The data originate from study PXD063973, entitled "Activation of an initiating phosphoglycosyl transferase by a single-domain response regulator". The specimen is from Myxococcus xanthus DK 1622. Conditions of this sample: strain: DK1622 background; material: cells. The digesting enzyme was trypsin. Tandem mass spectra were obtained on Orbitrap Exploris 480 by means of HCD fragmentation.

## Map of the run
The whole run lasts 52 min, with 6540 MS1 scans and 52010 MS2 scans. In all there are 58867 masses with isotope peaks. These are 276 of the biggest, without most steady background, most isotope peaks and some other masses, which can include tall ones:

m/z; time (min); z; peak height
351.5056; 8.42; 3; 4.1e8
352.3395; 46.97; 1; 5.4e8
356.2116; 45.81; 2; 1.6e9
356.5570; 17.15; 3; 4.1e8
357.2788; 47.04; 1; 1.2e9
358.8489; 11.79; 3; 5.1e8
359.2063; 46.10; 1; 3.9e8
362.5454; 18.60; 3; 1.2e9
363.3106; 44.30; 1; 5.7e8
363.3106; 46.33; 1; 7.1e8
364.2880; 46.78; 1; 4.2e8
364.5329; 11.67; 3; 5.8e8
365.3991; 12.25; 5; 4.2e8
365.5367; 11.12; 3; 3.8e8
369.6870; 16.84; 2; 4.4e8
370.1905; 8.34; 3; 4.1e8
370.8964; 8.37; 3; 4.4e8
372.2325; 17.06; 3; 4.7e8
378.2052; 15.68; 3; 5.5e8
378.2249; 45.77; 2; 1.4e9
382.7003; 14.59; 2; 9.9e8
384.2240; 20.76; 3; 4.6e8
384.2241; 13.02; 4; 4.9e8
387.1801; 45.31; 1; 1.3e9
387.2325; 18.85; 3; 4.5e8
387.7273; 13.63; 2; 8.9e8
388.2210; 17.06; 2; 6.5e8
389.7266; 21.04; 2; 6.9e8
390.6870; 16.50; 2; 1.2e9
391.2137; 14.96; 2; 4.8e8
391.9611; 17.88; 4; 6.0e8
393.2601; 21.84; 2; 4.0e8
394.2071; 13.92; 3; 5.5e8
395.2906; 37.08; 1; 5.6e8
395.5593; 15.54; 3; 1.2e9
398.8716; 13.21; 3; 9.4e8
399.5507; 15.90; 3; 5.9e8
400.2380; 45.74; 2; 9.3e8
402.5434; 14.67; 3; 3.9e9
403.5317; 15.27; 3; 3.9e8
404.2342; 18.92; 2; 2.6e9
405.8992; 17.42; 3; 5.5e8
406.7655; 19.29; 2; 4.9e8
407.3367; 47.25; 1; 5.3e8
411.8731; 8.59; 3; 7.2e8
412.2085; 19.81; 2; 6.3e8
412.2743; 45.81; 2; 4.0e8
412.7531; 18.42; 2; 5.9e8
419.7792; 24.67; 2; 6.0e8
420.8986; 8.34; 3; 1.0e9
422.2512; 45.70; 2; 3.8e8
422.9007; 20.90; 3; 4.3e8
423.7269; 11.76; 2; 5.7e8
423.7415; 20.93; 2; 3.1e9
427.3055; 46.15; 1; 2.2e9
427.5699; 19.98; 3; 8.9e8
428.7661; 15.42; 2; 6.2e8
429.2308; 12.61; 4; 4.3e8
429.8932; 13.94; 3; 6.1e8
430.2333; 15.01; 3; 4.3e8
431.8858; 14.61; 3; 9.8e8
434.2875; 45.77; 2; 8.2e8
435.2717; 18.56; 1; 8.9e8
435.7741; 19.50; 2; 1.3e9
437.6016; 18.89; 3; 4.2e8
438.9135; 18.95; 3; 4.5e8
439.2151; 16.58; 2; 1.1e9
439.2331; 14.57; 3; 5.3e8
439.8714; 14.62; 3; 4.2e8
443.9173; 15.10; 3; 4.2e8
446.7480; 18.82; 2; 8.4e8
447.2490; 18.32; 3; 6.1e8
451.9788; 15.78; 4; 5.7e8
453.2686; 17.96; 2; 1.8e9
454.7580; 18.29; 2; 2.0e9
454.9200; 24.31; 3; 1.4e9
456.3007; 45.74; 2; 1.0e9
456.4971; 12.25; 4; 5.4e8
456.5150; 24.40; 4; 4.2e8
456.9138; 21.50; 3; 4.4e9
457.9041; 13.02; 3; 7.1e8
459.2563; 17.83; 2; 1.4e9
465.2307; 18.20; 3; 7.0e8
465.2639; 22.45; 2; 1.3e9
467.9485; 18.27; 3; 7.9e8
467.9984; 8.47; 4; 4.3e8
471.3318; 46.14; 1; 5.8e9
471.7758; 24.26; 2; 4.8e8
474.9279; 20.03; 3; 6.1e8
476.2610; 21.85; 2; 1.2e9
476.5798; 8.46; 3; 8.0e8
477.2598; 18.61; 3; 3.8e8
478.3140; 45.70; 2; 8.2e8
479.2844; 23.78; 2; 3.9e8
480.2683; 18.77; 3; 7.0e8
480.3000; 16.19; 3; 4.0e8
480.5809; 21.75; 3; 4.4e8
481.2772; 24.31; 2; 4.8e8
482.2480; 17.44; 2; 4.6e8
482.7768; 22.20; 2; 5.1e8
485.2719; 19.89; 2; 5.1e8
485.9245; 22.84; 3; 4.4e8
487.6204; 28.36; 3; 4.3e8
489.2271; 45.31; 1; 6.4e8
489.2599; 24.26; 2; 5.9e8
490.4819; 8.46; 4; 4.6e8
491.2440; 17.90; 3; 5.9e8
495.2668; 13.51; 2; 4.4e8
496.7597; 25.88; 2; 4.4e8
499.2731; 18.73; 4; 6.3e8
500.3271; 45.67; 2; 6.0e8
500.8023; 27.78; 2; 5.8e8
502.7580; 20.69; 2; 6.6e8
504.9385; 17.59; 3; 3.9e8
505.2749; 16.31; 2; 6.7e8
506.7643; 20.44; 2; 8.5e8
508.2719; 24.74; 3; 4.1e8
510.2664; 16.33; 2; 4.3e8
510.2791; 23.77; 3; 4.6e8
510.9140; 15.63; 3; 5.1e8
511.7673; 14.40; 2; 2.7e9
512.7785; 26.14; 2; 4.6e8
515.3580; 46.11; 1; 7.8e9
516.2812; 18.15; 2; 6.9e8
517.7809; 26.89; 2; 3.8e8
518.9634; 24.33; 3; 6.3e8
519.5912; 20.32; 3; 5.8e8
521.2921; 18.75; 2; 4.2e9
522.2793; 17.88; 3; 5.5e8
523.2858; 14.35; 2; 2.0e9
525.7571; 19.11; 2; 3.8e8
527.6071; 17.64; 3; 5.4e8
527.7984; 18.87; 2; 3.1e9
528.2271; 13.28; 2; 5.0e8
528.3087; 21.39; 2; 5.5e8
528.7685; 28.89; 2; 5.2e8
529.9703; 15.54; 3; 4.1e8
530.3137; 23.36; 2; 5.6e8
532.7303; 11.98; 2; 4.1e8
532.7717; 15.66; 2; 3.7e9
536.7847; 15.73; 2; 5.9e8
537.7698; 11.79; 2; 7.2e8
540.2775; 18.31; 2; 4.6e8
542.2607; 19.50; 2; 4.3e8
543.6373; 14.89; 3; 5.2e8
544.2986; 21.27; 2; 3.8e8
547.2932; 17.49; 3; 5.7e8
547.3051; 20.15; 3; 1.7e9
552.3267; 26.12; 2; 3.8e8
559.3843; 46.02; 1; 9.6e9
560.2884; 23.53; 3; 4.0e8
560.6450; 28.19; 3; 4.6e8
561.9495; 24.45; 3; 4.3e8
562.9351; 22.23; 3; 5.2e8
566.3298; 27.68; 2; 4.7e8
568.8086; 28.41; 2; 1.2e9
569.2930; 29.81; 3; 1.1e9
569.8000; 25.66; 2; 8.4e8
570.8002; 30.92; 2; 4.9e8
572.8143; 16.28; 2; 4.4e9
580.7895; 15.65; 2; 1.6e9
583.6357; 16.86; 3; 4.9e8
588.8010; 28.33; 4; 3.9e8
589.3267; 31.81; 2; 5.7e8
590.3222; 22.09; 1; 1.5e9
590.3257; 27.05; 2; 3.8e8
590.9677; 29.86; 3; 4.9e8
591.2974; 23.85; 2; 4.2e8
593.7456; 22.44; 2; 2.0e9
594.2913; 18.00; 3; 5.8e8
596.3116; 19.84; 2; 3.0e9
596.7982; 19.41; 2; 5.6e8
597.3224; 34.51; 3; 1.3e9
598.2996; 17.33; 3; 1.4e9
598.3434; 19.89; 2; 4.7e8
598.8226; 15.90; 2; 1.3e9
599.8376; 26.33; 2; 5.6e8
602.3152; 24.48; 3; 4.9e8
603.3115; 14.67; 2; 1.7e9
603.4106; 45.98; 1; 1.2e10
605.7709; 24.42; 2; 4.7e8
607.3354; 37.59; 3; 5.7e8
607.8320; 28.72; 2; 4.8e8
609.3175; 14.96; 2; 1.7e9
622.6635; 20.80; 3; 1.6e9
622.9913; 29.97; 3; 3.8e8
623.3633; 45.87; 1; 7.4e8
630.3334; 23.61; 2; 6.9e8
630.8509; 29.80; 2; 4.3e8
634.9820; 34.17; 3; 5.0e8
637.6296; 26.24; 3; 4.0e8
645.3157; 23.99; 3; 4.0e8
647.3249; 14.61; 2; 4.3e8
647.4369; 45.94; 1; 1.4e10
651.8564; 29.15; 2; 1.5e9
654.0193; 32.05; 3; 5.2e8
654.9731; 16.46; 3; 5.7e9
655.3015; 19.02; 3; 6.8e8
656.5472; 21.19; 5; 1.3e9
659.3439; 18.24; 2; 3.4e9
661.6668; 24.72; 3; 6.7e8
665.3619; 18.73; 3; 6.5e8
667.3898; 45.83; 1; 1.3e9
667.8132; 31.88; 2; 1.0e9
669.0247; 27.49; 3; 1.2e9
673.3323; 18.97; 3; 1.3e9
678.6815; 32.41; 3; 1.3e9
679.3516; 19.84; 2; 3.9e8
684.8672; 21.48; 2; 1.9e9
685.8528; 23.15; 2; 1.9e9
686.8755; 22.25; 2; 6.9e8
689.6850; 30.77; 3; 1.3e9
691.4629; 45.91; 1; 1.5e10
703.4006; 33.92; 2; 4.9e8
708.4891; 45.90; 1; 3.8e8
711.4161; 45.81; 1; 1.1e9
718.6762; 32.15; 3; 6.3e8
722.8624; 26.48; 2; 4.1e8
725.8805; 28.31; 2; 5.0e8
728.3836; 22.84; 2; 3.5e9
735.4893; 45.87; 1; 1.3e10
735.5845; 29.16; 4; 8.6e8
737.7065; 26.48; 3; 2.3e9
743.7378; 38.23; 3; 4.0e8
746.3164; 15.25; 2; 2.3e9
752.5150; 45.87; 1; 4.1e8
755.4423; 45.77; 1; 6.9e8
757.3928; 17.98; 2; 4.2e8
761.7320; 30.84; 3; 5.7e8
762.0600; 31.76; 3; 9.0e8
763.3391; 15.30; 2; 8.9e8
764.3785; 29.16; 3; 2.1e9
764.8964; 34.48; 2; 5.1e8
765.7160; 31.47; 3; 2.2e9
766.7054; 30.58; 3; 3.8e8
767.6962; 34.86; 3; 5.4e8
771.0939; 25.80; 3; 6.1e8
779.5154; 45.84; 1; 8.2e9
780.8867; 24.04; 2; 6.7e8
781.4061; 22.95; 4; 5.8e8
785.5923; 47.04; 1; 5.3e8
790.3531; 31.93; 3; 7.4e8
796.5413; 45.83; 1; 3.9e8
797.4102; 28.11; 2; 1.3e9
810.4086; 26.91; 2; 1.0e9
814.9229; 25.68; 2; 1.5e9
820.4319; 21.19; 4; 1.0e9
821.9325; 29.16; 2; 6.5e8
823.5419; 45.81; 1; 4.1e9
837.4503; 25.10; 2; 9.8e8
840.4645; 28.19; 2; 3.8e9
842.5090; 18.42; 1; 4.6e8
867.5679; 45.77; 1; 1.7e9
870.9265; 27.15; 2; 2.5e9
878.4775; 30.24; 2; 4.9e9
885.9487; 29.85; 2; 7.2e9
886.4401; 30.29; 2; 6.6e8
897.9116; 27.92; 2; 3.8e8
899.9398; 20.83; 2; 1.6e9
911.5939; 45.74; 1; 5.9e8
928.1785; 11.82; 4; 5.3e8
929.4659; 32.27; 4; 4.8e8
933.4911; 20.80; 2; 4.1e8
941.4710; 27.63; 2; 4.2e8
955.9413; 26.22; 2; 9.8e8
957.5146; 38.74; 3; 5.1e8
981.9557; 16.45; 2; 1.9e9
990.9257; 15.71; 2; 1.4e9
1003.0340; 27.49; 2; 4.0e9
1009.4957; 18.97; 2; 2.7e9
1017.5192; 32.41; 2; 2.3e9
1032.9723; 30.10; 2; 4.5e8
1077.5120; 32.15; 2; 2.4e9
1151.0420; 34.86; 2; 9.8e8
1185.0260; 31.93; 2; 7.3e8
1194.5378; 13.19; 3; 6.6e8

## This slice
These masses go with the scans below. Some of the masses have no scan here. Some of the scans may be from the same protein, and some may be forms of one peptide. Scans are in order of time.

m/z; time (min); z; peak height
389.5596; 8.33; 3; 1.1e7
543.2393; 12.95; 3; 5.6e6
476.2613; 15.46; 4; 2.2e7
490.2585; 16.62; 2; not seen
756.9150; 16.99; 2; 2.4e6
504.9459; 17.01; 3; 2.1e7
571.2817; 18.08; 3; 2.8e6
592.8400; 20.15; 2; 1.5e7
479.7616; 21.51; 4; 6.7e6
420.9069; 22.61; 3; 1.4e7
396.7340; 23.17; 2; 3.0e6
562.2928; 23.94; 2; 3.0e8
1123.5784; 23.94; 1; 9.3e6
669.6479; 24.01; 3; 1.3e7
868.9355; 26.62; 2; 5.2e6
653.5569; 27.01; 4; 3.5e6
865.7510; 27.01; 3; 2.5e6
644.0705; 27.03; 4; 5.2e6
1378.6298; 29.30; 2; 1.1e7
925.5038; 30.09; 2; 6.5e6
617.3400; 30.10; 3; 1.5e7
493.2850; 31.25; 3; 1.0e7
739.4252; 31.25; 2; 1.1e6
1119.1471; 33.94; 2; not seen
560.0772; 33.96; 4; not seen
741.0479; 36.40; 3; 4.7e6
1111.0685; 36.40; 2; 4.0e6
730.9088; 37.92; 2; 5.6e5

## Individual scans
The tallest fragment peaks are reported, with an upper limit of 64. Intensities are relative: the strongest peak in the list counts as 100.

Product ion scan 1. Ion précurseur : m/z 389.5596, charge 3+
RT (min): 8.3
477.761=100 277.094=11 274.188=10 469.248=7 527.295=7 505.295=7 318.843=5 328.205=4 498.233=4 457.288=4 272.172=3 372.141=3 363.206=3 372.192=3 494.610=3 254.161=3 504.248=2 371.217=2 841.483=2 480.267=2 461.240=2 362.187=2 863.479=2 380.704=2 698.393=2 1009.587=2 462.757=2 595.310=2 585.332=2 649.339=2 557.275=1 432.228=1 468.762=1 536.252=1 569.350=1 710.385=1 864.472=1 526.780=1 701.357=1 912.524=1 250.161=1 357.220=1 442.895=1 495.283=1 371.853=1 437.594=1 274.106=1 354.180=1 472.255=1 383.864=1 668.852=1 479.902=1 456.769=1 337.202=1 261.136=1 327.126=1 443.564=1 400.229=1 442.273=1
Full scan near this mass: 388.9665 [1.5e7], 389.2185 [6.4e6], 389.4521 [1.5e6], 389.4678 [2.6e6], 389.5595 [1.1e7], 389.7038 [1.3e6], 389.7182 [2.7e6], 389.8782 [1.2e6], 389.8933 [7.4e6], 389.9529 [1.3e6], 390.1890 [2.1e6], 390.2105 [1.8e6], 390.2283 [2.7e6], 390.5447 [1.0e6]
Likeliest peptide: LVPREDGKPR (very strong)
Protein: NADH-quinone oxidoreductase subunit I (nuoI, Q1D8T0)
Fragment assignments: y2 at 272.172 | y4 at 457.288 | y6 at 701.357 | y8^2 at 477.761 | y8^3 at 318.843 | y9^2 at 527.295 | b6 at 710.385 | y2-H2O at 254.161 | y8-NH3^2 at 469.248 | PRED internal at 498.233

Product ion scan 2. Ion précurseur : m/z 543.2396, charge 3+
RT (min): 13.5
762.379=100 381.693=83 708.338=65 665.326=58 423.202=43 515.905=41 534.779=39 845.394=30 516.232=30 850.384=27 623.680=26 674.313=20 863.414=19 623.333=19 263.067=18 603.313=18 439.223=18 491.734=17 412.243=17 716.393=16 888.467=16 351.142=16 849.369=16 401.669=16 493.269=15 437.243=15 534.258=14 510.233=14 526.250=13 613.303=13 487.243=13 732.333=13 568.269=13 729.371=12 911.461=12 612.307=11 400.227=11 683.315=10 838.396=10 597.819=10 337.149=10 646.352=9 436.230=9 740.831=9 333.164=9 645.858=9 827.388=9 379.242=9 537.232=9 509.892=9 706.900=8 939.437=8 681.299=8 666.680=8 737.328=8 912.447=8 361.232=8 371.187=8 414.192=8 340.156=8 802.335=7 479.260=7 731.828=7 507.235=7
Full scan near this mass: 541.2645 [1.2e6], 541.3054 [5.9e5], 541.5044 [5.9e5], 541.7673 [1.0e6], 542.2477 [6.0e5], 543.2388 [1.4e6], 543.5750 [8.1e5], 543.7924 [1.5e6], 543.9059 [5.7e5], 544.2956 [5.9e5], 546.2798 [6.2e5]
Likeliest peptide: M(ox)DTYTHTPPEYTR (very strong)
Protein: NADH-quinone oxidoreductase subunit I (nuoI, Q1D8T0)
Fragment assignments: y3 at 439.223 | y4 at 568.269 | y5 at 665.326 | y5^2 at 333.164 | y6 at 762.379 | y6^2 at 381.693 | y7 at 863.414 | y11^2 at 683.315 | y12^2 at 740.831 | b2 at 263.067 | y7-H2O at 845.394 | y7-H2O^2 at 423.202 | y8-H2O^2 at 491.734 | y11-H2O^2 at 674.313 | y12-H2O^2 at 731.828 | y12-NH3^2 at 732.333 | b7-CH4SO at 802.335 | prec-H2O^3 at 537.232

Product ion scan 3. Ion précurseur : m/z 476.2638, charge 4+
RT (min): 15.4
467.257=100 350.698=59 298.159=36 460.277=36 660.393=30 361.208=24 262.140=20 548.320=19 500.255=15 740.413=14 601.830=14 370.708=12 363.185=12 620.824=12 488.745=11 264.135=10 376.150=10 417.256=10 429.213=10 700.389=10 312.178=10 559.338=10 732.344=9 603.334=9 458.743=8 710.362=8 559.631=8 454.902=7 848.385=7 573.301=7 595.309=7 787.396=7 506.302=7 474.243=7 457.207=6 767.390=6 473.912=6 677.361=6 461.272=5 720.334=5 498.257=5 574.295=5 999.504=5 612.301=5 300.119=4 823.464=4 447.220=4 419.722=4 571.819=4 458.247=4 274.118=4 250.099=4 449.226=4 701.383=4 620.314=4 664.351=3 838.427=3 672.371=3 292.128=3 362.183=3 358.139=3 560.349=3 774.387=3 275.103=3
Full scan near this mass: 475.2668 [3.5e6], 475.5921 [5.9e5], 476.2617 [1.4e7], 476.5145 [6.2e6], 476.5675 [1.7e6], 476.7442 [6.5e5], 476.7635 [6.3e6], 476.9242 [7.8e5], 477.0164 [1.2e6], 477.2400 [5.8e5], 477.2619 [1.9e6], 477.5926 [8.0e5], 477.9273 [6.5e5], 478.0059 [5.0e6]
Likeliest peptide: LLKGAPVSHPSDPWNKR (very strong)
Protein: NADH-quinone oxidoreductase subunit I (nuoI, Q1D8T0)
Fragment assignments: y3 at 417.256 | y4 at 603.334 | y5 at 700.389 | y5^2 at 350.698 | y8 at 999.504 | y8^2 at 500.255 | y10^2 at 612.301 | y12^2 at 710.362 | y12^3 at 473.912 | y14^2 at 774.387 | y15^2 at 838.427 | y15^4 at 419.722 | b12^2 at 601.830 | PSD internal at 300.119 | y12^3 isotope at 474.243

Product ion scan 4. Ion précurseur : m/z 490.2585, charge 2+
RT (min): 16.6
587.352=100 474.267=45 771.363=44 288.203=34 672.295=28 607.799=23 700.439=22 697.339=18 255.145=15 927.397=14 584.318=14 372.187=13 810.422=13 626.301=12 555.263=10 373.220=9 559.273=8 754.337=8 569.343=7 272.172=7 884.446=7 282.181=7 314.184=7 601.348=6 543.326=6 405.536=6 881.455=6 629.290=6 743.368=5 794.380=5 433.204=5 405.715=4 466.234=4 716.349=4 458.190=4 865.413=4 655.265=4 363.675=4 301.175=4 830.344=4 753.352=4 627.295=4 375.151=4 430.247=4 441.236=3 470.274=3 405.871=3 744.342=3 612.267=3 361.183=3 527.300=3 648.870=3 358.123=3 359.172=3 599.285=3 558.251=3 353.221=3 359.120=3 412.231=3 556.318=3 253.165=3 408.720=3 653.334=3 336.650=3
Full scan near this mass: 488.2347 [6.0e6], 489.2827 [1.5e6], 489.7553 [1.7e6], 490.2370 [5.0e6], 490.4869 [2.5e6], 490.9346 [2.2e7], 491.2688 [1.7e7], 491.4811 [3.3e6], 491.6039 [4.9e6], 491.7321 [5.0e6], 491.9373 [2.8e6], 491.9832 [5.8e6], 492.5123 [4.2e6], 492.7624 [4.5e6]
Likeliest peptide: no reliable match

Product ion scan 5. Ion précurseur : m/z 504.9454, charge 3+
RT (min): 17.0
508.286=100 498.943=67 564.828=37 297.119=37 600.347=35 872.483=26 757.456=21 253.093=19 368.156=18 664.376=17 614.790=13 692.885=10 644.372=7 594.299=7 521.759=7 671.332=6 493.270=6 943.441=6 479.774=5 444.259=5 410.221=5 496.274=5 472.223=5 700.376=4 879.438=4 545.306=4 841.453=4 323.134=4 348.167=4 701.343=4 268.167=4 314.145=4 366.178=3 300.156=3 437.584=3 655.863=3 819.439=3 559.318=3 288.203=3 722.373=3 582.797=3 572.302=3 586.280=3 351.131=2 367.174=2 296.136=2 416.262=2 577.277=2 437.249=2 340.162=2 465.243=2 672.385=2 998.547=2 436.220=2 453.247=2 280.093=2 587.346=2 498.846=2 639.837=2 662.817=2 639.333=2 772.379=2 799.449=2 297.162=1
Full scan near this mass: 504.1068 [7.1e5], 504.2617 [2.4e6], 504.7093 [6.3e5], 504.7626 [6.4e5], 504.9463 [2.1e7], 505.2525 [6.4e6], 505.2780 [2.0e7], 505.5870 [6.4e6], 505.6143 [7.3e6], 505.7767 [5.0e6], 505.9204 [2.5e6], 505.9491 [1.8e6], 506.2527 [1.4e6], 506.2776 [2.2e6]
Likeliest peptide: QGQAIGAAVTLRGDR (very strong)
Protein: Large ribosomal subunit protein uL5 (rplE, A0A4Y6CCR0)
Fragment assignments: y8^2 at 444.259 | y9^2 at 479.774 | y10^2 at 508.286 | y11^2 at 564.828 | y12^2 at 600.347 | y13^2 at 664.376 | y14^2 at 692.885 | b3 at 314.145 | y6-NH3 at 700.376 | y7-NH3 at 799.449 | y10-NH3 at 998.547 | y13-NH3^2 at 655.863 | b3-H2O at 296.136 | b3-NH3 at 297.119 | b4-H2O at 367.174 | b4-NH3 at 368.156 | prec-H2O^3 at 498.943
Probably mixed in: HDLVEQLR (2+), giving b2 at 253.093 | y2 at 288.203 | b3 at 366.178 | y3 at 416.262 | b4 at 465.243 | y4 at 545.306 | y5 at 644.372 | y6 at 757.456 | y7 at 872.483

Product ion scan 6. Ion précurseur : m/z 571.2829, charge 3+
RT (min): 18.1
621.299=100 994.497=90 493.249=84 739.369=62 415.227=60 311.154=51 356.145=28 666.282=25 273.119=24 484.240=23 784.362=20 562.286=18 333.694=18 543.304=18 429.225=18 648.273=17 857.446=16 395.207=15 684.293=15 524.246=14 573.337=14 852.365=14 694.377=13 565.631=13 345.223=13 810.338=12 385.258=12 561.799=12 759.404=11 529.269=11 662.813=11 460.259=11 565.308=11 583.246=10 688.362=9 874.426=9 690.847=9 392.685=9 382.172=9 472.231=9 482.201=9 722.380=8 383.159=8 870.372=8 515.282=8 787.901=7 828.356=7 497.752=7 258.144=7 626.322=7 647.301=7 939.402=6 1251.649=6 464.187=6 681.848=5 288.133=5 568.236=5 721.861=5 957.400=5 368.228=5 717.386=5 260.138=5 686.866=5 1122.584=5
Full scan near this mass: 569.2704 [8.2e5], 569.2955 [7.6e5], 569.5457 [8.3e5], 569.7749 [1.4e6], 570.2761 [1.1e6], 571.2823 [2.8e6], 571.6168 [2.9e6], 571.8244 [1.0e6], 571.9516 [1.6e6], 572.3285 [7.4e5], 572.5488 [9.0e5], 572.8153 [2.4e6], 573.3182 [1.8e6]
Likeliest peptide: AYPEEKPIYPEGYR (very strong)
Protein: NADH-quinone oxidoreductase subunit I (nuoI, Q1D8T0)
Fragment assignments: y3 at 395.207 | y4 at 524.246 | y5 at 621.299 | y5^2 at 311.154 | y6 at 784.362 | y6^2 at 392.685 | y8 at 994.497 | y8^2 at 497.752 | y9 at 1122.584 | y9^2 at 561.799 | y10 at 1251.649 | y10^2 at 626.322 | y11^2 at 690.847 | y12^2 at 739.369 | y12^3 at 493.249 | PEE internal at 356.145 | PEEK internal at 484.240 | PEEKPI internal at 694.377

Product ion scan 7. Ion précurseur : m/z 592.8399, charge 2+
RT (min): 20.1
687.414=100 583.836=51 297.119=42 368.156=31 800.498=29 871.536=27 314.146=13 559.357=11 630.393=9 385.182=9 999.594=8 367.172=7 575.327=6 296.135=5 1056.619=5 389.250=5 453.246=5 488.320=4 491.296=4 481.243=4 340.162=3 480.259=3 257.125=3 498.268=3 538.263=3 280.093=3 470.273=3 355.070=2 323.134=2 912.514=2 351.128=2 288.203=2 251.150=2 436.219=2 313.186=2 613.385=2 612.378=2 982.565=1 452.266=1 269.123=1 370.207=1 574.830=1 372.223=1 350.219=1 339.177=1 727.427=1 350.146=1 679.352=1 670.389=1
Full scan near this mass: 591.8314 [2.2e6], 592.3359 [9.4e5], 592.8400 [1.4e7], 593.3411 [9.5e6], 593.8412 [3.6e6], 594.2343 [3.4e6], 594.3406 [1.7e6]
Likeliest peptide: QGQAIGAAVTLR (very strong)
Protein: Large ribosomal subunit protein uL5 (rplE, A0A4Y6CCR0)
Fragment assignments: y2 at 288.203 | y3 at 389.250 | y4 at 488.320 | y5 at 559.357 | y6 at 630.393 | y7 at 687.414 | y8 at 800.498 | y9 at 871.536 | y10 at 999.594 | y11 at 1056.619 | b3 at 314.146 | b4 at 385.182 | b5 at 498.268 | y3-NH3 at 372.223 | y6-H2O at 612.378 | y7-NH3 at 670.389 | y10-NH3 at 982.565 | y10-H2O^2 at 491.296 | b3-H2O at 296.135 | b3-NH3 at 297.119 | b4-H2O at 367.172 | b4-NH3 at 368.156 | b5-H2O at 480.259 | b5-NH3 at 481.243 | b6-NH3 at 538.263 | b8-H2O at 679.352 | a5 at 470.273 | prec-H2O^2 at 583.836 | GQA internal at 257.125 | QAI internal at 313.186 | GQAI internal at 370.207

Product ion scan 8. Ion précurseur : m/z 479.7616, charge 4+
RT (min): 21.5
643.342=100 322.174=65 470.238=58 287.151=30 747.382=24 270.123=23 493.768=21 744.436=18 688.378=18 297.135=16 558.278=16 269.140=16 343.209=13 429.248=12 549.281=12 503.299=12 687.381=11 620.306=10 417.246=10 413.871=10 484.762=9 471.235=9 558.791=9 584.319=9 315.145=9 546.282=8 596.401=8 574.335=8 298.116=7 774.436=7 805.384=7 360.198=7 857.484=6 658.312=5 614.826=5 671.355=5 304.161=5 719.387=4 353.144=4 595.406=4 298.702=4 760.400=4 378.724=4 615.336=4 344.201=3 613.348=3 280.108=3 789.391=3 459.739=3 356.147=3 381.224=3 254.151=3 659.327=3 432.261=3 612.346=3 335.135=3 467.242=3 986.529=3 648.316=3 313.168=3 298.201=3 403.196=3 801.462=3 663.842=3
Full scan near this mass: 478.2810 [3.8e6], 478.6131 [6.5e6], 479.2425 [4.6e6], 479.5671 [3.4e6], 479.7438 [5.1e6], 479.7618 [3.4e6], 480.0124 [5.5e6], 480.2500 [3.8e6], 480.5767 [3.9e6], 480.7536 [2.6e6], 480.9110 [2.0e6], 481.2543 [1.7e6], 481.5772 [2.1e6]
Likeliest peptide: KVGFAANIEEGLESKPAR (very strong)
Protein: Large ribosomal subunit protein uL5 (rplE, A0A4Y6CCR0)
Fragment assignments: y3 at 343.209 | y6 at 687.381 | y8 at 857.484 | y8^2 at 429.248 | y9 at 986.529 | y9^2 at 493.768 | y11^2 at 614.826 | b4 at 432.261 | b5 at 503.299 | b6 at 574.335 | b7 at 688.378 | b8 at 801.462 | b11^2 at 558.791 | b12^2 at 615.336 | y9-H2O^2 at 484.762 | y10-H2O^2 at 549.281 | b7-NH3 at 671.355

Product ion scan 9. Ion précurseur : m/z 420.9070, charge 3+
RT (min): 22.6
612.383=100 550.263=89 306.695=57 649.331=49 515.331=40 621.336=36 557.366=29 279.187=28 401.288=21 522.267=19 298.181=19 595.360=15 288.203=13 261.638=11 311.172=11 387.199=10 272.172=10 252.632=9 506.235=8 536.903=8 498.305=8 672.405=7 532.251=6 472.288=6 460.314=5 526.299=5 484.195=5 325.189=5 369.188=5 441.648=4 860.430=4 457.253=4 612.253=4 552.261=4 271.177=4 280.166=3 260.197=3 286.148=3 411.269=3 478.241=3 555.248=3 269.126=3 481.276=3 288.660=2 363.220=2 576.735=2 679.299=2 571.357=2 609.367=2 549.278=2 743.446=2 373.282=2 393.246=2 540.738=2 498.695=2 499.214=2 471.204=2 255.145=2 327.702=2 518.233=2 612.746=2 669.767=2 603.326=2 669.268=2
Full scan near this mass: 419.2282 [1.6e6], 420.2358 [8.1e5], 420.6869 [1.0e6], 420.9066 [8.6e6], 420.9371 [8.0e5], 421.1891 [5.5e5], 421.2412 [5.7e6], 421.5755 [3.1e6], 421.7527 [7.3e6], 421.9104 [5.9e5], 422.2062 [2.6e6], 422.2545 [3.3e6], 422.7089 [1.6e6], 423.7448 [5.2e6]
Likeliest peptide: ERTYVPNLLR (very strong)
Protein: NADH-quinone oxidoreductase subunit I (nuoI, Q1D8T0)
Fragment assignments: y2 at 288.203 | y3 at 401.288 | y4 at 515.331 | y5 at 612.383 | y5^2 at 306.695 | b2 at 286.148 | b3 at 387.199 | b4 at 550.263 | b5 at 649.331 | b7 at 860.430 | y2-NH3 at 271.177 | y4-NH3 at 498.305 | y5-NH3 at 595.360 | y5-NH3^2 at 298.181 | b2-NH3 at 269.126 | b3-H2O at 369.188 | b4-H2O at 532.251 | a4 at 522.267 | a5 at 621.336 | VPN internal at 311.172 | PNL internal at 325.189

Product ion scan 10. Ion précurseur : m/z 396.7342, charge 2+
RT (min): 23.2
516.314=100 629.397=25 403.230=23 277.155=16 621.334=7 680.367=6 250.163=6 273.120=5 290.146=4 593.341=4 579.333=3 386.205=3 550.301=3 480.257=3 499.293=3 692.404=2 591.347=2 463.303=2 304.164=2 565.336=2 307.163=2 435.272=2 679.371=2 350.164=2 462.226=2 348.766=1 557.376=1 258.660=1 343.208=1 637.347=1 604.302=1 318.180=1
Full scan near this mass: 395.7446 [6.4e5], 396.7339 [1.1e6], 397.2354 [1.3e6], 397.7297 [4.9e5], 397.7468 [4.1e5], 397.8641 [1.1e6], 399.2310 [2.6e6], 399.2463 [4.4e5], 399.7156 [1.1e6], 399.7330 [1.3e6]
Likeliest peptide: no reliable match

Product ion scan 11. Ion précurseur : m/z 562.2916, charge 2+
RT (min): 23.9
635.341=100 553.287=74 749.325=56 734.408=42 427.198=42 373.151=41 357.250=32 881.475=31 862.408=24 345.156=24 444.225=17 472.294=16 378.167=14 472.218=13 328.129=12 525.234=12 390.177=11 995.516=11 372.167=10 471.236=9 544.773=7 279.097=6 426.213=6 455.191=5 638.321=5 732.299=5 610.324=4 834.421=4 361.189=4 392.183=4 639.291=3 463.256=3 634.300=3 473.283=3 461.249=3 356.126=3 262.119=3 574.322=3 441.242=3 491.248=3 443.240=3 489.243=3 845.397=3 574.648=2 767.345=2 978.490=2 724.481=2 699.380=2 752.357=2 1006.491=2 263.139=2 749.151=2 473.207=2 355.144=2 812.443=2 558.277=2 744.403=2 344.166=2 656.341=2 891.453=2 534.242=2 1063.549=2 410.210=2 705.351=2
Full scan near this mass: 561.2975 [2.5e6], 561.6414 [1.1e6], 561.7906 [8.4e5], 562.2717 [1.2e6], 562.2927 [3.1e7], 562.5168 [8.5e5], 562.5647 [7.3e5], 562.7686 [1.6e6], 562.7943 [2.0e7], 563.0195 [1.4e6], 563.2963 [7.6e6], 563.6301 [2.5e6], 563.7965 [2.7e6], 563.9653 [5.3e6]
Likeliest peptide: QNFVYDIPK (very strong)
Protein: NADH-quinone oxidoreductase subunit I (nuoI, Q1D8T0)
Fragment assignments: y3 at 357.250 | y5 at 635.341 | y6 at 734.408 | y7 at 881.475 | y7^2 at 441.242 | y8 at 995.516 | b3 at 390.177 | b4 at 489.243 | b6 at 767.345 | y8-NH3 at 978.490 | b3-H2O at 372.167 | b3-NH3 at 373.151 | b4-H2O at 471.236 | b4-NH3 at 472.218 | b5-H2O at 634.300 | b6-H2O at 749.325 | b7-H2O at 862.408 | a4 at 461.249 | prec-H2O^2 at 553.287 | NF internal at 262.119 | VY internal at 263.139 | YD internal at 279.097 | NFV internal at 361.189 | VYD internal at 378.167 | YDI internal at 392.183 | FVY internal at 410.210 | VYDI internal at 491.248 | FVYD internal at 525.234

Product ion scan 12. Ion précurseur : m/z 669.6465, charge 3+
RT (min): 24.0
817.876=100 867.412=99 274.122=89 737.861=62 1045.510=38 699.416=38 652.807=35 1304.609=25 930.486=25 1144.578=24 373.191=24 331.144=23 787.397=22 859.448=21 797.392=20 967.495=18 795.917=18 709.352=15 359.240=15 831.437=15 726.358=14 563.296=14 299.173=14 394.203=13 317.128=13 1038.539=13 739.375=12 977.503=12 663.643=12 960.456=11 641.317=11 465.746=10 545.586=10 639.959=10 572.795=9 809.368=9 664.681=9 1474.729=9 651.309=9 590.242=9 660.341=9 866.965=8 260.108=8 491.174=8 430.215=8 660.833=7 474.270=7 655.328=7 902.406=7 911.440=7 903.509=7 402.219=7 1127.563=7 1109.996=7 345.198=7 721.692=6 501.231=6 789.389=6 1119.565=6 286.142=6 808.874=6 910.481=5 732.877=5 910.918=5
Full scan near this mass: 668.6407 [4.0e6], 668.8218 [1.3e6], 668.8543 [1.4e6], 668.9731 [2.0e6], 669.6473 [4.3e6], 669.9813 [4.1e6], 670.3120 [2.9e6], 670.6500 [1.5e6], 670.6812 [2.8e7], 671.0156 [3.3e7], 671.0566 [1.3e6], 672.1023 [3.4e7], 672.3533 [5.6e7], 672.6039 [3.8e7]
Likeliest peptide: C(cam)IVC(cam)GLC(cam)VDAC(cam)PKDAIR (very strong)
Protein: NADH-quinone oxidoreductase subunit I (nuoI, Q1D8T0)
Fragment assignments: y3 at 359.240 | y4 at 474.270 | y6 at 699.416 | y7 at 859.448 | y8 at 930.486 | y8^2 at 465.746 | y9 at 1045.510 | y10 at 1144.578 | y10^2 at 572.795 | y11 at 1304.609 | y11^2 at 652.807 | y12^2 at 709.352 | y13 at 1474.729 | y13^2 at 737.861 | y14^2 at 817.876 | y14^3 at 545.586 | y15^2 at 867.412 | b2 at 274.122 | b3 at 373.191 | b5 at 590.242 | y10-NH3 at 1127.563 | y14-H2O^2 at 808.874 | y14-NH3^2 at 809.368 | a3 at 345.198 | prec-H2O^3 at 663.643 | VC(cam) internal at 260.108 | VDA internal at 286.142 | VC(cam)G internal at 317.128 | C(cam)GL internal at 331.144 | IVC(cam)G internal at 430.215 | C(cam)GLC(cam) internal at 491.174

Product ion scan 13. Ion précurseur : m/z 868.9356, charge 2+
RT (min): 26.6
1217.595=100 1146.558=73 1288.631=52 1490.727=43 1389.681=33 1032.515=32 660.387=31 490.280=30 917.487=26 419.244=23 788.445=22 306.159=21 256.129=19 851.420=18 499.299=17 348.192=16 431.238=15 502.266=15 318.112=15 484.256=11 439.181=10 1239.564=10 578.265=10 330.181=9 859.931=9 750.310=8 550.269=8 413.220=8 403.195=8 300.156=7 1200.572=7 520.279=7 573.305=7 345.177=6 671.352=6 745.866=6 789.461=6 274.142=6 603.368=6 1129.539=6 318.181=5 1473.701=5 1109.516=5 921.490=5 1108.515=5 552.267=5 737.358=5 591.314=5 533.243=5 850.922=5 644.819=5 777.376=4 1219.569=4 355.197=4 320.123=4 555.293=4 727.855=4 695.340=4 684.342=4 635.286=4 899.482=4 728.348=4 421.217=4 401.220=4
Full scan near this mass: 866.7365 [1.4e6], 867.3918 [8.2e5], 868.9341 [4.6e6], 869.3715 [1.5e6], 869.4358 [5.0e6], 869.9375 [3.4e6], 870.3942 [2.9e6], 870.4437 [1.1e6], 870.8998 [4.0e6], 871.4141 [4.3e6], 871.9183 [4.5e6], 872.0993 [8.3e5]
Likeliest peptide: FVTTAANDEQGLALMR (very strong)
Protein: Large ribosomal subunit protein uL5 (rplE, A0A4Y6CCR0)
Fragment assignments: y2 at 306.159 | y3 at 419.244 | y4 at 490.280 | y5 at 603.368 | y6 at 660.387 | y7 at 788.445 | y8 at 917.487 | y9 at 1032.515 | y10 at 1146.558 | y11 at 1217.595 | y12 at 1288.631 | y12^2 at 644.819 | y13 at 1389.681 | y13^2 at 695.340 | y14 at 1490.727 | y14^2 at 745.866 | b3 at 348.192 | b5 at 520.279 | b6 at 591.314 | y8-H2O at 899.482 | y10-NH3 at 1129.539 | y11-NH3 at 1200.572 | y14-NH3 at 1473.701 | y14-NH3^2 at 737.358 | b3-H2O at 330.181 | b5-H2O at 502.266 | b6-H2O at 573.305 | prec-H2O^2 at 859.931 | TTA-H2O internal at 256.129 | TTA internal at 274.142 | TTAA internal at 345.177

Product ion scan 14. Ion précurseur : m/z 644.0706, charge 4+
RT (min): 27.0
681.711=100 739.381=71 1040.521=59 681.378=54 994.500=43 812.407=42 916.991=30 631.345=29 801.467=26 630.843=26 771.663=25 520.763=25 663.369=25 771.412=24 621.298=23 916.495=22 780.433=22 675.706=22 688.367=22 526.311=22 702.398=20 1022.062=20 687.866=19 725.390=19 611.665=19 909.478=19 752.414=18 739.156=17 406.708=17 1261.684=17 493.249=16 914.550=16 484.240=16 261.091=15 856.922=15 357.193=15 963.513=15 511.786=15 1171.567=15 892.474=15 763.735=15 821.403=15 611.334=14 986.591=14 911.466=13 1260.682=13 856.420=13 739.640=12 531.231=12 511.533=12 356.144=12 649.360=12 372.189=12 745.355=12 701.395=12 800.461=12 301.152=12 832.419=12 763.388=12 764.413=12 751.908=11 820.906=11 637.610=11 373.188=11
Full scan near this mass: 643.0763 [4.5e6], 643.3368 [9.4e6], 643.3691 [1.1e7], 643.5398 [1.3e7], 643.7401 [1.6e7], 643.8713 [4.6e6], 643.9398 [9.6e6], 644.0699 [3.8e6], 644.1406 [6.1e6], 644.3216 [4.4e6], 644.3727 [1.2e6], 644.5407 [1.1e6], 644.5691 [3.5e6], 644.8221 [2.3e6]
Relative to scan 6, the neutral mass is about 861.43 Da heavier. Recurring here: that scan's y5, y8 and y12^3.
Likeliest peptide: TGASLMTTVAYPEEKPIYPEGYR (weak)
Protein: NADH-quinone oxidoreductase subunit I (nuoI, Q1D8T0), if the peptide is right
Fragment assignments: y5 at 621.298 | y8 at 994.500 | y12^3 at 493.249 | y13^2 at 820.906 | y14^2 at 856.420 | b8-H2O at 745.355 | y13^2 isotope at 821.403 | y14^2 isotope at 856.922
Probably mixed in: MENRPLALDMPLSELKNPSIATQHTLHR (5+), giving b2 at 261.091 | y4 at 526.311 | b4 at 531.231 | y5 at 663.369 | b7 at 812.407 | y7 at 892.474 | y8 at 963.513 | b9 at 1040.521 | b10 at 1171.567 | y11 at 1260.682

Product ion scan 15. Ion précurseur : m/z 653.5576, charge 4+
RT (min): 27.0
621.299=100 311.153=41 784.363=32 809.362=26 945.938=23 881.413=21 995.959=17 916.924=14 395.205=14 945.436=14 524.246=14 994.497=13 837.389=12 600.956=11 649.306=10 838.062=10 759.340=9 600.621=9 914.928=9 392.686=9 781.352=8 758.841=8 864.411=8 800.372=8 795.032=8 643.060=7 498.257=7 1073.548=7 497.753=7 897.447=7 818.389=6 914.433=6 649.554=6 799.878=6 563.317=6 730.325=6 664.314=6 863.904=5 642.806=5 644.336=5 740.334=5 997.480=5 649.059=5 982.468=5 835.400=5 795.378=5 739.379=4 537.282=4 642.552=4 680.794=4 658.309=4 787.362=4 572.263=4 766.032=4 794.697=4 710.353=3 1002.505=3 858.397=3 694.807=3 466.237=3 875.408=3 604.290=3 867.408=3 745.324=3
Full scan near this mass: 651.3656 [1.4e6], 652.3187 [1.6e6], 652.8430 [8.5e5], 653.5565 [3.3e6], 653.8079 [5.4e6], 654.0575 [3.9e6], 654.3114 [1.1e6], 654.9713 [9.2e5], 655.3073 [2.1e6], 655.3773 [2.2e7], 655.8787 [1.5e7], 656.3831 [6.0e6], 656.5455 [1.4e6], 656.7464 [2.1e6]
Likeliest peptide: TGASLMTTVAYPEEKPIYPEGYR with a calcium ion in place of two protons (+37.947 Da); the site is not settled (weak)
Protein: NADH-quinone oxidoreductase subunit I (nuoI, Q1D8T0), if the peptide is right
Fragment assignments: y3 at 395.205 | y4 at 524.246 | y5 at 621.299 | y5^2 at 311.153 | y6 at 784.363 | y6^2 at 392.686 | y7 at 897.447 | y8 at 994.497 | y8^2 at 497.753 | y20^3 at 794.697 | y21^3 at 818.389 | y22^3 at 837.389 | b15^2 at 809.362 | b17^2 at 914.433 | b18^2 at 995.959 | prec-H2O^4 at 649.059 | prec-NH3^4 at 649.306 | y8^2 isotope at 498.257 | prec-NH3^4 isotope at 649.554 | y20^3 isotope at 795.032 | b17^2 isotope at 914.928

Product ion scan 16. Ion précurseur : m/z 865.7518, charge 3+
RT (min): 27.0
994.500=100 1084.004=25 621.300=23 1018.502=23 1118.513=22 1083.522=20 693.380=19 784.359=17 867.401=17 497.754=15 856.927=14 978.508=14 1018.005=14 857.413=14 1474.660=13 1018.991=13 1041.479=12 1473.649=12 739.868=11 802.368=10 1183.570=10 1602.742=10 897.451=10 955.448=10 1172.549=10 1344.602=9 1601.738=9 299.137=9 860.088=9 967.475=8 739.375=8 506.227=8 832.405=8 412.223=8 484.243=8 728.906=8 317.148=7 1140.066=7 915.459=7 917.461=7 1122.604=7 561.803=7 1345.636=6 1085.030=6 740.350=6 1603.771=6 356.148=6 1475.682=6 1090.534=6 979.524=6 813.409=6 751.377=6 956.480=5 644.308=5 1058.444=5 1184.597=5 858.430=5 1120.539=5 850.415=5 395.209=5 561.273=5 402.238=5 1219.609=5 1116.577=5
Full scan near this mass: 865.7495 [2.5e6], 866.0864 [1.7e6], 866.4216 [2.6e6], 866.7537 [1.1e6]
Likeliest peptide: no confident match

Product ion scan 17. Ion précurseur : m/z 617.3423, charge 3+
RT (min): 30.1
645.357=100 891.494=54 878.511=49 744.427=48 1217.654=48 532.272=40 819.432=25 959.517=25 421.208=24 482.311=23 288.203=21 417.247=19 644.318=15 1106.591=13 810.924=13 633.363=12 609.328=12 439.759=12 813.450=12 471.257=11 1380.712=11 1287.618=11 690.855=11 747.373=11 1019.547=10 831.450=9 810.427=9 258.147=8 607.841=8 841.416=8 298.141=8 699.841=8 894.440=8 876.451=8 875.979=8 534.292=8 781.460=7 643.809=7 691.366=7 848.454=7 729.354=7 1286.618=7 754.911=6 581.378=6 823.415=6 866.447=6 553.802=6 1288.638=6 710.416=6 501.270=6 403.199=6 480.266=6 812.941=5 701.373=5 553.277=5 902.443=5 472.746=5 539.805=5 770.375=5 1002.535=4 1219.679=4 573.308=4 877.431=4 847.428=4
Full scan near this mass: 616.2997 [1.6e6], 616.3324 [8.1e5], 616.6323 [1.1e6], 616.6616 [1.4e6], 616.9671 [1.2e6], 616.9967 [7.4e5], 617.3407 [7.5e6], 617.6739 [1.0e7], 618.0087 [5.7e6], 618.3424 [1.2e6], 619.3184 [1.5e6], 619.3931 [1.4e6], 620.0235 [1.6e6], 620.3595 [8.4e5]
Likeliest peptide: VIEKYPTQFVIDELR (very strong)
Protein: NADH-quinone oxidoreductase subunit I (nuoI, Q1D8T0)
Fragment assignments: y2 at 288.203 | y3 at 417.247 | y4 at 532.272 | y5 at 645.357 | y6 at 744.427 | y7 at 891.494 | y8 at 1019.547 | y10 at 1217.654 | y10^2 at 609.328 | y11 at 1380.712 | y11^2 at 690.855 | y12^2 at 754.911 | y13^2 at 819.432 | y14^2 at 875.979 | b5 at 633.363 | b7 at 831.450 | b8 at 959.517 | b8^2 at 480.266 | b9 at 1106.591 | b9^2 at 553.802 | y8-NH3 at 1002.535 | y8-H2O^2 at 501.270 | y13-H2O^2 at 810.427 | y13-NH3^2 at 810.924 | b7-H2O at 813.450 | b8-H2O^2 at 471.257 | EK internal at 258.147 | EKY-H2O internal at 403.199 | EKY internal at 421.208 | IEKY internal at 534.292 | PTQFV internal at 573.308

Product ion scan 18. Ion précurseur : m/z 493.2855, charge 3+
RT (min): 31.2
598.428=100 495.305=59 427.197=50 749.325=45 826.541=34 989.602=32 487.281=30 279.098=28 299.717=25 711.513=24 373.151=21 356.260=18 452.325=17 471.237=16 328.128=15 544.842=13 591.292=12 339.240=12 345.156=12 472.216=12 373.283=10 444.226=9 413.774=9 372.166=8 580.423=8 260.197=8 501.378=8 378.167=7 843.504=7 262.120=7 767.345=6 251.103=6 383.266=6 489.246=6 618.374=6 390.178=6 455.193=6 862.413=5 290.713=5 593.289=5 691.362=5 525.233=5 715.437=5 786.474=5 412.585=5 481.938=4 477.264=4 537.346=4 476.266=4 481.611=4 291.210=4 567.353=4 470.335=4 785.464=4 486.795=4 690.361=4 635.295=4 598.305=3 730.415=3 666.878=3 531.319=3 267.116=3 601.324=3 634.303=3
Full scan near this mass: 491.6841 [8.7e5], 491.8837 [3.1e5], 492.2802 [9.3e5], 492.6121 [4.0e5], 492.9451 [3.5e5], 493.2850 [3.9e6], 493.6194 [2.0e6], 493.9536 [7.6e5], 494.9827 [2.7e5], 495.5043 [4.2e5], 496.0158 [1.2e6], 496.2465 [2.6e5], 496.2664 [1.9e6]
Relative to scan 11, the neutral mass is about 354.27 Da heavier. Shared peaks include that scan's b3, b4 and b6. Shifted by that mass, divided by the ion's charge: that scan's y3 to 711.513 (y6 here), y5 to 989.602 (y8 here), y7^2 to 618.374 (y10^2 here).
Likeliest peptide: QNFVYDIPKLLK (very strong)
Protein: NADH-quinone oxidoreductase subunit I (nuoI, Q1D8T0)
Fragment assignments: y2 at 260.197 | y3 at 373.283 | y4 at 501.378 | y5 at 598.428 | y5^2 at 299.717 | y6 at 711.513 | y6^2 at 356.260 | y7 at 826.541 | y7^2 at 413.774 | y8 at 989.602 | y8^2 at 495.305 | y9^2 at 544.842 | y10^2 at 618.374 | y10^3 at 412.585 | b3 at 390.178 | b4 at 489.246 | b6 at 767.345 | y8-NH3^2 at 486.795 | y11-NH3^2 at 666.878 | b3-H2O at 372.166 | b3-NH3 at 373.151 | b4-H2O at 471.237 | b4-NH3 at 472.216 | b5-H2O at 634.303 | b6-H2O at 749.325 | b7-H2O at 862.413 | b10-NH3^2 at 601.324 | prec-H2O^3 at 487.281 | YD-CO internal at 251.103 | NF internal at 262.120 | YD internal at 279.098 | IPK internal at 339.240 | VYD internal at 378.167 | IPKL internal at 452.325 | FVYD internal at 525.233

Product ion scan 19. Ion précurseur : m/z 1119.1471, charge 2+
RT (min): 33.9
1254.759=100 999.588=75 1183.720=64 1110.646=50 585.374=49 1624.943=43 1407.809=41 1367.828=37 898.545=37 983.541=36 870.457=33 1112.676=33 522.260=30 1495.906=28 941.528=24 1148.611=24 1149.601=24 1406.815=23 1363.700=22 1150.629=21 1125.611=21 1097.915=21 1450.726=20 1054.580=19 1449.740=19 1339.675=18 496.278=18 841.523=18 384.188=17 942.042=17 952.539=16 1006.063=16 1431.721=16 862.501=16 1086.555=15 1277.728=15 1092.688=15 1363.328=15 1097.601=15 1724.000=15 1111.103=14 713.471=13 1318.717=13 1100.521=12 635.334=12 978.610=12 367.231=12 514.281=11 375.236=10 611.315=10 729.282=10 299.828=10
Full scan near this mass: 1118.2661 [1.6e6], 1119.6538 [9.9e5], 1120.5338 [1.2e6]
Likeliest peptide: ILESAVEQLAAITGQKPIVTR (very strong)
Protein: Large ribosomal subunit protein uL5 (rplE, A0A4Y6CCR0)
Fragment assignments: y3 at 375.236 | y5 at 585.374 | y6 at 713.471 | y7 at 841.523 | y8 at 898.545 | y9 at 999.588 | y10 at 1112.676 | y11 at 1183.720 | y12 at 1254.759 | y13 at 1367.828 | y14 at 1495.906 | y15 at 1624.943 | y16 at 1724.000 | y16^2 at 862.501 | y18^2 at 941.528 | y19^2 at 1006.063 | b5 at 514.281 | b8 at 870.457 | b9 at 983.541 | b10 at 1054.580 | b11 at 1125.611 | b5-H2O at 496.278 | prec-NH3^2 at 1110.646

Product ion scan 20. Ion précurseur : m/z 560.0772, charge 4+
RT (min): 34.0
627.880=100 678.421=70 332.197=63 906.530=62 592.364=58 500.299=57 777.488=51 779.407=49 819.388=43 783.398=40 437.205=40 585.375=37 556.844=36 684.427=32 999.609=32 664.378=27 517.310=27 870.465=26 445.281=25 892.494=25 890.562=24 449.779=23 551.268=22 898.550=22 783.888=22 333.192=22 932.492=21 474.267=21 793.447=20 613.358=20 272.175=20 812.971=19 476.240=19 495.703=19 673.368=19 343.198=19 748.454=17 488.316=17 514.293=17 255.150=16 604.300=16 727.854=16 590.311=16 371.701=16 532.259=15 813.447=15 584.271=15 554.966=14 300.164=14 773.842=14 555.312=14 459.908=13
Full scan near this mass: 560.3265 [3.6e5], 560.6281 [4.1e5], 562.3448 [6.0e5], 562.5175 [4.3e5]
The same neutral mass as scan 19, in a different charge state and at about the same time. Shared peaks include scan 19's b5, b8, y5, y8 and y9.
Likeliest peptide: ILESAVEQLAAITGQKPIVTR (very strong)
Protein: Large ribosomal subunit protein uL5 (rplE, A0A4Y6CCR0)
Fragment assignments: y4 at 488.316 | y5 at 585.375 | y8 at 898.550 | y8^2 at 449.779 | y9 at 999.609 | y9^2 at 500.299 | y10^2 at 556.844 | y11^2 at 592.364 | y12^2 at 627.880 | y13^2 at 684.427 | y14^2 at 748.454 | y15^2 at 812.971 | b5 at 514.293 | b6 at 613.358 | b8 at 870.465 | AITG internal at 343.198

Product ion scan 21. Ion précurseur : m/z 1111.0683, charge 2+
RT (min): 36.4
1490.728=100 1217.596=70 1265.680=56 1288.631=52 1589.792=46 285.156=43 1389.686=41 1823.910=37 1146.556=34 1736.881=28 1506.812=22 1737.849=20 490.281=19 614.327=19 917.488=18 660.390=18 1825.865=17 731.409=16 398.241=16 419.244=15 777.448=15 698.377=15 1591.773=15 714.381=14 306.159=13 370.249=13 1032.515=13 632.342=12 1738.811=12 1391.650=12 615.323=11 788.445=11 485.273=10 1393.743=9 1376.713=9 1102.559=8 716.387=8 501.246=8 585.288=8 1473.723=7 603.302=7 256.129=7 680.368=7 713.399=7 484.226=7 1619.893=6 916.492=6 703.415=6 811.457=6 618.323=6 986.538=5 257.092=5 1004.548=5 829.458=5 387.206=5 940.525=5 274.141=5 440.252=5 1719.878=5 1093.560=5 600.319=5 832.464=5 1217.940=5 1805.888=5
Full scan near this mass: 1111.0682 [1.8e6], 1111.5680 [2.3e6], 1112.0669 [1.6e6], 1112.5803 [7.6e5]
Relative to scan 13, the neutral mass is about 484.27 Da heavier. Recurring here: scan 13's y7, y8, y9, y10, y11, y12, y13 and y14. Moved by the same mass: that scan's b3 to 832.464 (b8 here), b5 to 1004.548 (b10 here).
Likeliest peptide: GLNISFVTTAANDEQGLALMR (very strong)
Protein: Large ribosomal subunit protein uL5 (rplE, A0A4Y6CCR0)
Fragment assignments: y2 at 306.159 | y3 at 419.244 | y4 at 490.281 | y6 at 660.390 | y7 at 788.445 | y8 at 917.488 | y9 at 1032.515 | y10 at 1146.556 | y11 at 1217.596 | y12 at 1288.631 | y13 at 1389.686 | y14 at 1490.728 | y15 at 1589.792 | y16 at 1736.881 | y17 at 1823.910 | b3 at 285.156 | b4 at 398.241 | b5 at 485.273 | b6 at 632.342 | b7 at 731.409 | b8 at 832.464 | b10 at 1004.548 | y17-H2O at 1805.888 | b6-H2O at 614.327 | b7-H2O at 713.399 | b7-NH3 at 714.381 | b10-H2O at 986.538 | a4 at 370.249 | a7 at 703.415 | prec-NH3^2 at 1102.559
Probably mixed in: SSVLDTILQPDLYPELYKK (2+), giving b3 at 274.141 | b6 at 603.302 | b7 at 716.387 | y6 at 777.448 | y10 at 1265.680 | y11 at 1393.743 | y12 at 1506.812

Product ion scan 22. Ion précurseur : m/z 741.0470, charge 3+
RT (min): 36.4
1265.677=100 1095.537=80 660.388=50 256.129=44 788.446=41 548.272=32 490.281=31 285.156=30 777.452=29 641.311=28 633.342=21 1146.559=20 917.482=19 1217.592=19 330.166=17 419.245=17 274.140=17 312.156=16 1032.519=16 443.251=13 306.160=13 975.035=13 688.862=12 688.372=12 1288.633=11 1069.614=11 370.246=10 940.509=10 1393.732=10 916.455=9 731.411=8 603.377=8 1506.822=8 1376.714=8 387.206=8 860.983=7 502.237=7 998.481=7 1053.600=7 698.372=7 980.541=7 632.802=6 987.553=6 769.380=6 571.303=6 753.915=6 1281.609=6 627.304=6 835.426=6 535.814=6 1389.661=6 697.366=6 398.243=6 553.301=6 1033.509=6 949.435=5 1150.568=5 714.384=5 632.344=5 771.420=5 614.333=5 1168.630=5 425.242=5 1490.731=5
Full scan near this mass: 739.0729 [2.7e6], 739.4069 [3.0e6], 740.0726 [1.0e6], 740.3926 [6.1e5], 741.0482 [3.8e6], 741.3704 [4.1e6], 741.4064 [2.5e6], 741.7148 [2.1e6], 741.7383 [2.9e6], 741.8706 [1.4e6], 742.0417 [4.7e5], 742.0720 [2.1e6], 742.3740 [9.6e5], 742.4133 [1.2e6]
Same neutral mass as scan 21, in a different charge state and at about the same time. Shared peaks include scan 21's y6, y7, y8, y9, y10, y11, y12 and y14.
Likeliest peptide: GLNISFVTTAANDEQGLALMR (very strong)
Protein: Large ribosomal subunit protein uL5 (rplE, A0A4Y6CCR0)
Fragment assignments: y2 at 306.160 | y3 at 419.245 | y4 at 490.281 | y6 at 660.388 | y7 at 788.446 | y8 at 917.482 | y9 at 1032.519 | y10 at 1146.559 | y11 at 1217.592 | y12 at 1288.633 | y14 at 1490.731 | b3 at 285.156 | b4 at 398.243 | b6 at 632.344 | b7 at 731.411 | y7-NH3 at 771.420 | b6-H2O at 614.333 | b7-NH3 at 714.384 | a4 at 370.246
Probably mixed in: SSVLDTILQPDLYPELYKK (3+), giving b3 at 274.140 | y6 at 777.452 | y7 at 940.509 | y8 at 1053.600 | y9 at 1168.630 | y10 at 1265.677 | y11 at 1393.732 | y12 at 1506.822

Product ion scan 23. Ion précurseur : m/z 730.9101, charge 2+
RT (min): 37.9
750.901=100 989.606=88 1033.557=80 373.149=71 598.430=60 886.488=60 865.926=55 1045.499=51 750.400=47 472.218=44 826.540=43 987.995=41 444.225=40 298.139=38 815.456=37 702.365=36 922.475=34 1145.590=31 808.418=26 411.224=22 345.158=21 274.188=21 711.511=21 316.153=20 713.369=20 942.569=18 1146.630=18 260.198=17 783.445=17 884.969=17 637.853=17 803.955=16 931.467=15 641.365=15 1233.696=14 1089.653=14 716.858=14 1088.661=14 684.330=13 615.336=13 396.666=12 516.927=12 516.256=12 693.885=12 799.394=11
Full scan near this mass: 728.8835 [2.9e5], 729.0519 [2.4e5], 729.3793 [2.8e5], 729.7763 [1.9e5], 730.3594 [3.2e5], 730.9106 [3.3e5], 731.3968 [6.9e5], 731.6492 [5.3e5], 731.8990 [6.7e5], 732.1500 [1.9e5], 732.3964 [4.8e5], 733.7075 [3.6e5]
Compared with scan 18, the neutral mass is about 17.03 Da lighter. The peaks in common include that scan's y2, y5, y6, y7 and y8. Shifted by that mass: that scan's b3 to 373.149, b4 to 472.218.
Likeliest peptide: (pyro)-QNFVYDIPKLLK (very strong)
Protein: NADH-quinone oxidoreductase subunit I (nuoI, Q1D8T0)
Fragment assignments: y2 at 260.198 | y5 at 598.430 | y6 at 711.511 | y7 at 826.540 | y8 at 989.606 | y9 at 1088.661 | b3 at 373.149 | b4 at 472.218 | a3 at 345.158 | a4 at 444.225

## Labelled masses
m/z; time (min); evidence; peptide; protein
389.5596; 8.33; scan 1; LVPREDGKPR; nuoI
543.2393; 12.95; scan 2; M(ox)DTYTHTPPEYTR; nuoI
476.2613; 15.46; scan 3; LLKGAPVSHPSDPWNKR; nuoI
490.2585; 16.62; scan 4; no label; -
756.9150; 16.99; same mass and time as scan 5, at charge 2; QGQAIGAAVTLRGDR; rplE
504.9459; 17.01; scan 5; QGQAIGAAVTLRGDR; rplE
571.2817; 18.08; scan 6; AYPEEKPIYPEGYR; nuoI
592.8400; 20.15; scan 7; QGQAIGAAVTLR; rplE
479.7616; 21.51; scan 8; KVGFAANIEEGLESKPAR; rplE
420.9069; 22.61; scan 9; ERTYVPNLLR; nuoI
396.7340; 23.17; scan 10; no label; -
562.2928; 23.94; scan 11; QNFVYDIPK; nuoI
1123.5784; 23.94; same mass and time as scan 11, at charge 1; QNFVYDIPK; nuoI
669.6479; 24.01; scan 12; C(cam)IVC(cam)GLC(cam)VDAC(cam)PKDAIR; nuoI
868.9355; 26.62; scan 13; FVTTAANDEQGLALMR; rplE
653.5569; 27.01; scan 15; TGASLMTTVAYPEEKPIYPEGYR with a calcium ion in place of two protons (+37.947 Da); the site is not settled (only a guess); nuoI, if the peptide is right
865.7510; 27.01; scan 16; no label; -
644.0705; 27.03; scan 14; TGASLMTTVAYPEEKPIYPEGYR (uncertain); nuoI, if the peptide is right
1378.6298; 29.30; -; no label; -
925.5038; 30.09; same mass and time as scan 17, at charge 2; VIEKYPTQFVIDELR; nuoI
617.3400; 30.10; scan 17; VIEKYPTQFVIDELR; nuoI
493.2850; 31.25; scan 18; QNFVYDIPKLLK; nuoI
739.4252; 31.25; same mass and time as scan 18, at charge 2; QNFVYDIPKLLK; nuoI
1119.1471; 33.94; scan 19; ILESAVEQLAAITGQKPIVTR; rplE
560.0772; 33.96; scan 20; ILESAVEQLAAITGQKPIVTR; rplE
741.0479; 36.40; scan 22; GLNISFVTTAANDEQGLALMR; rplE
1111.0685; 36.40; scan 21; GLNISFVTTAANDEQGLALMR; rplE
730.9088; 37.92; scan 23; (pyro)-QNFVYDIPKLLK; nuoI

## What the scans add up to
- Scans 1, 2, 3, 6, 9, 11, 12, 17, 18 and 23: 9 peptides of NADH-quinone oxidoreductase subunit I (nuoI, Q1D8T0). These scans cover residues 15-24, 60-73, 78-87 and 121-191 of its 254 residues. Scans 14 and 15 may belong here too.
- Scans 5, 7, 8, 13, 19, 20, 21 and 22: 6 peptides of Large ribosomal subunit protein uL5 (rplE, A0A4Y6CCR0). These scans cover residues 24-41, 87-107, 119-133 and 189-209 of its 217 residues.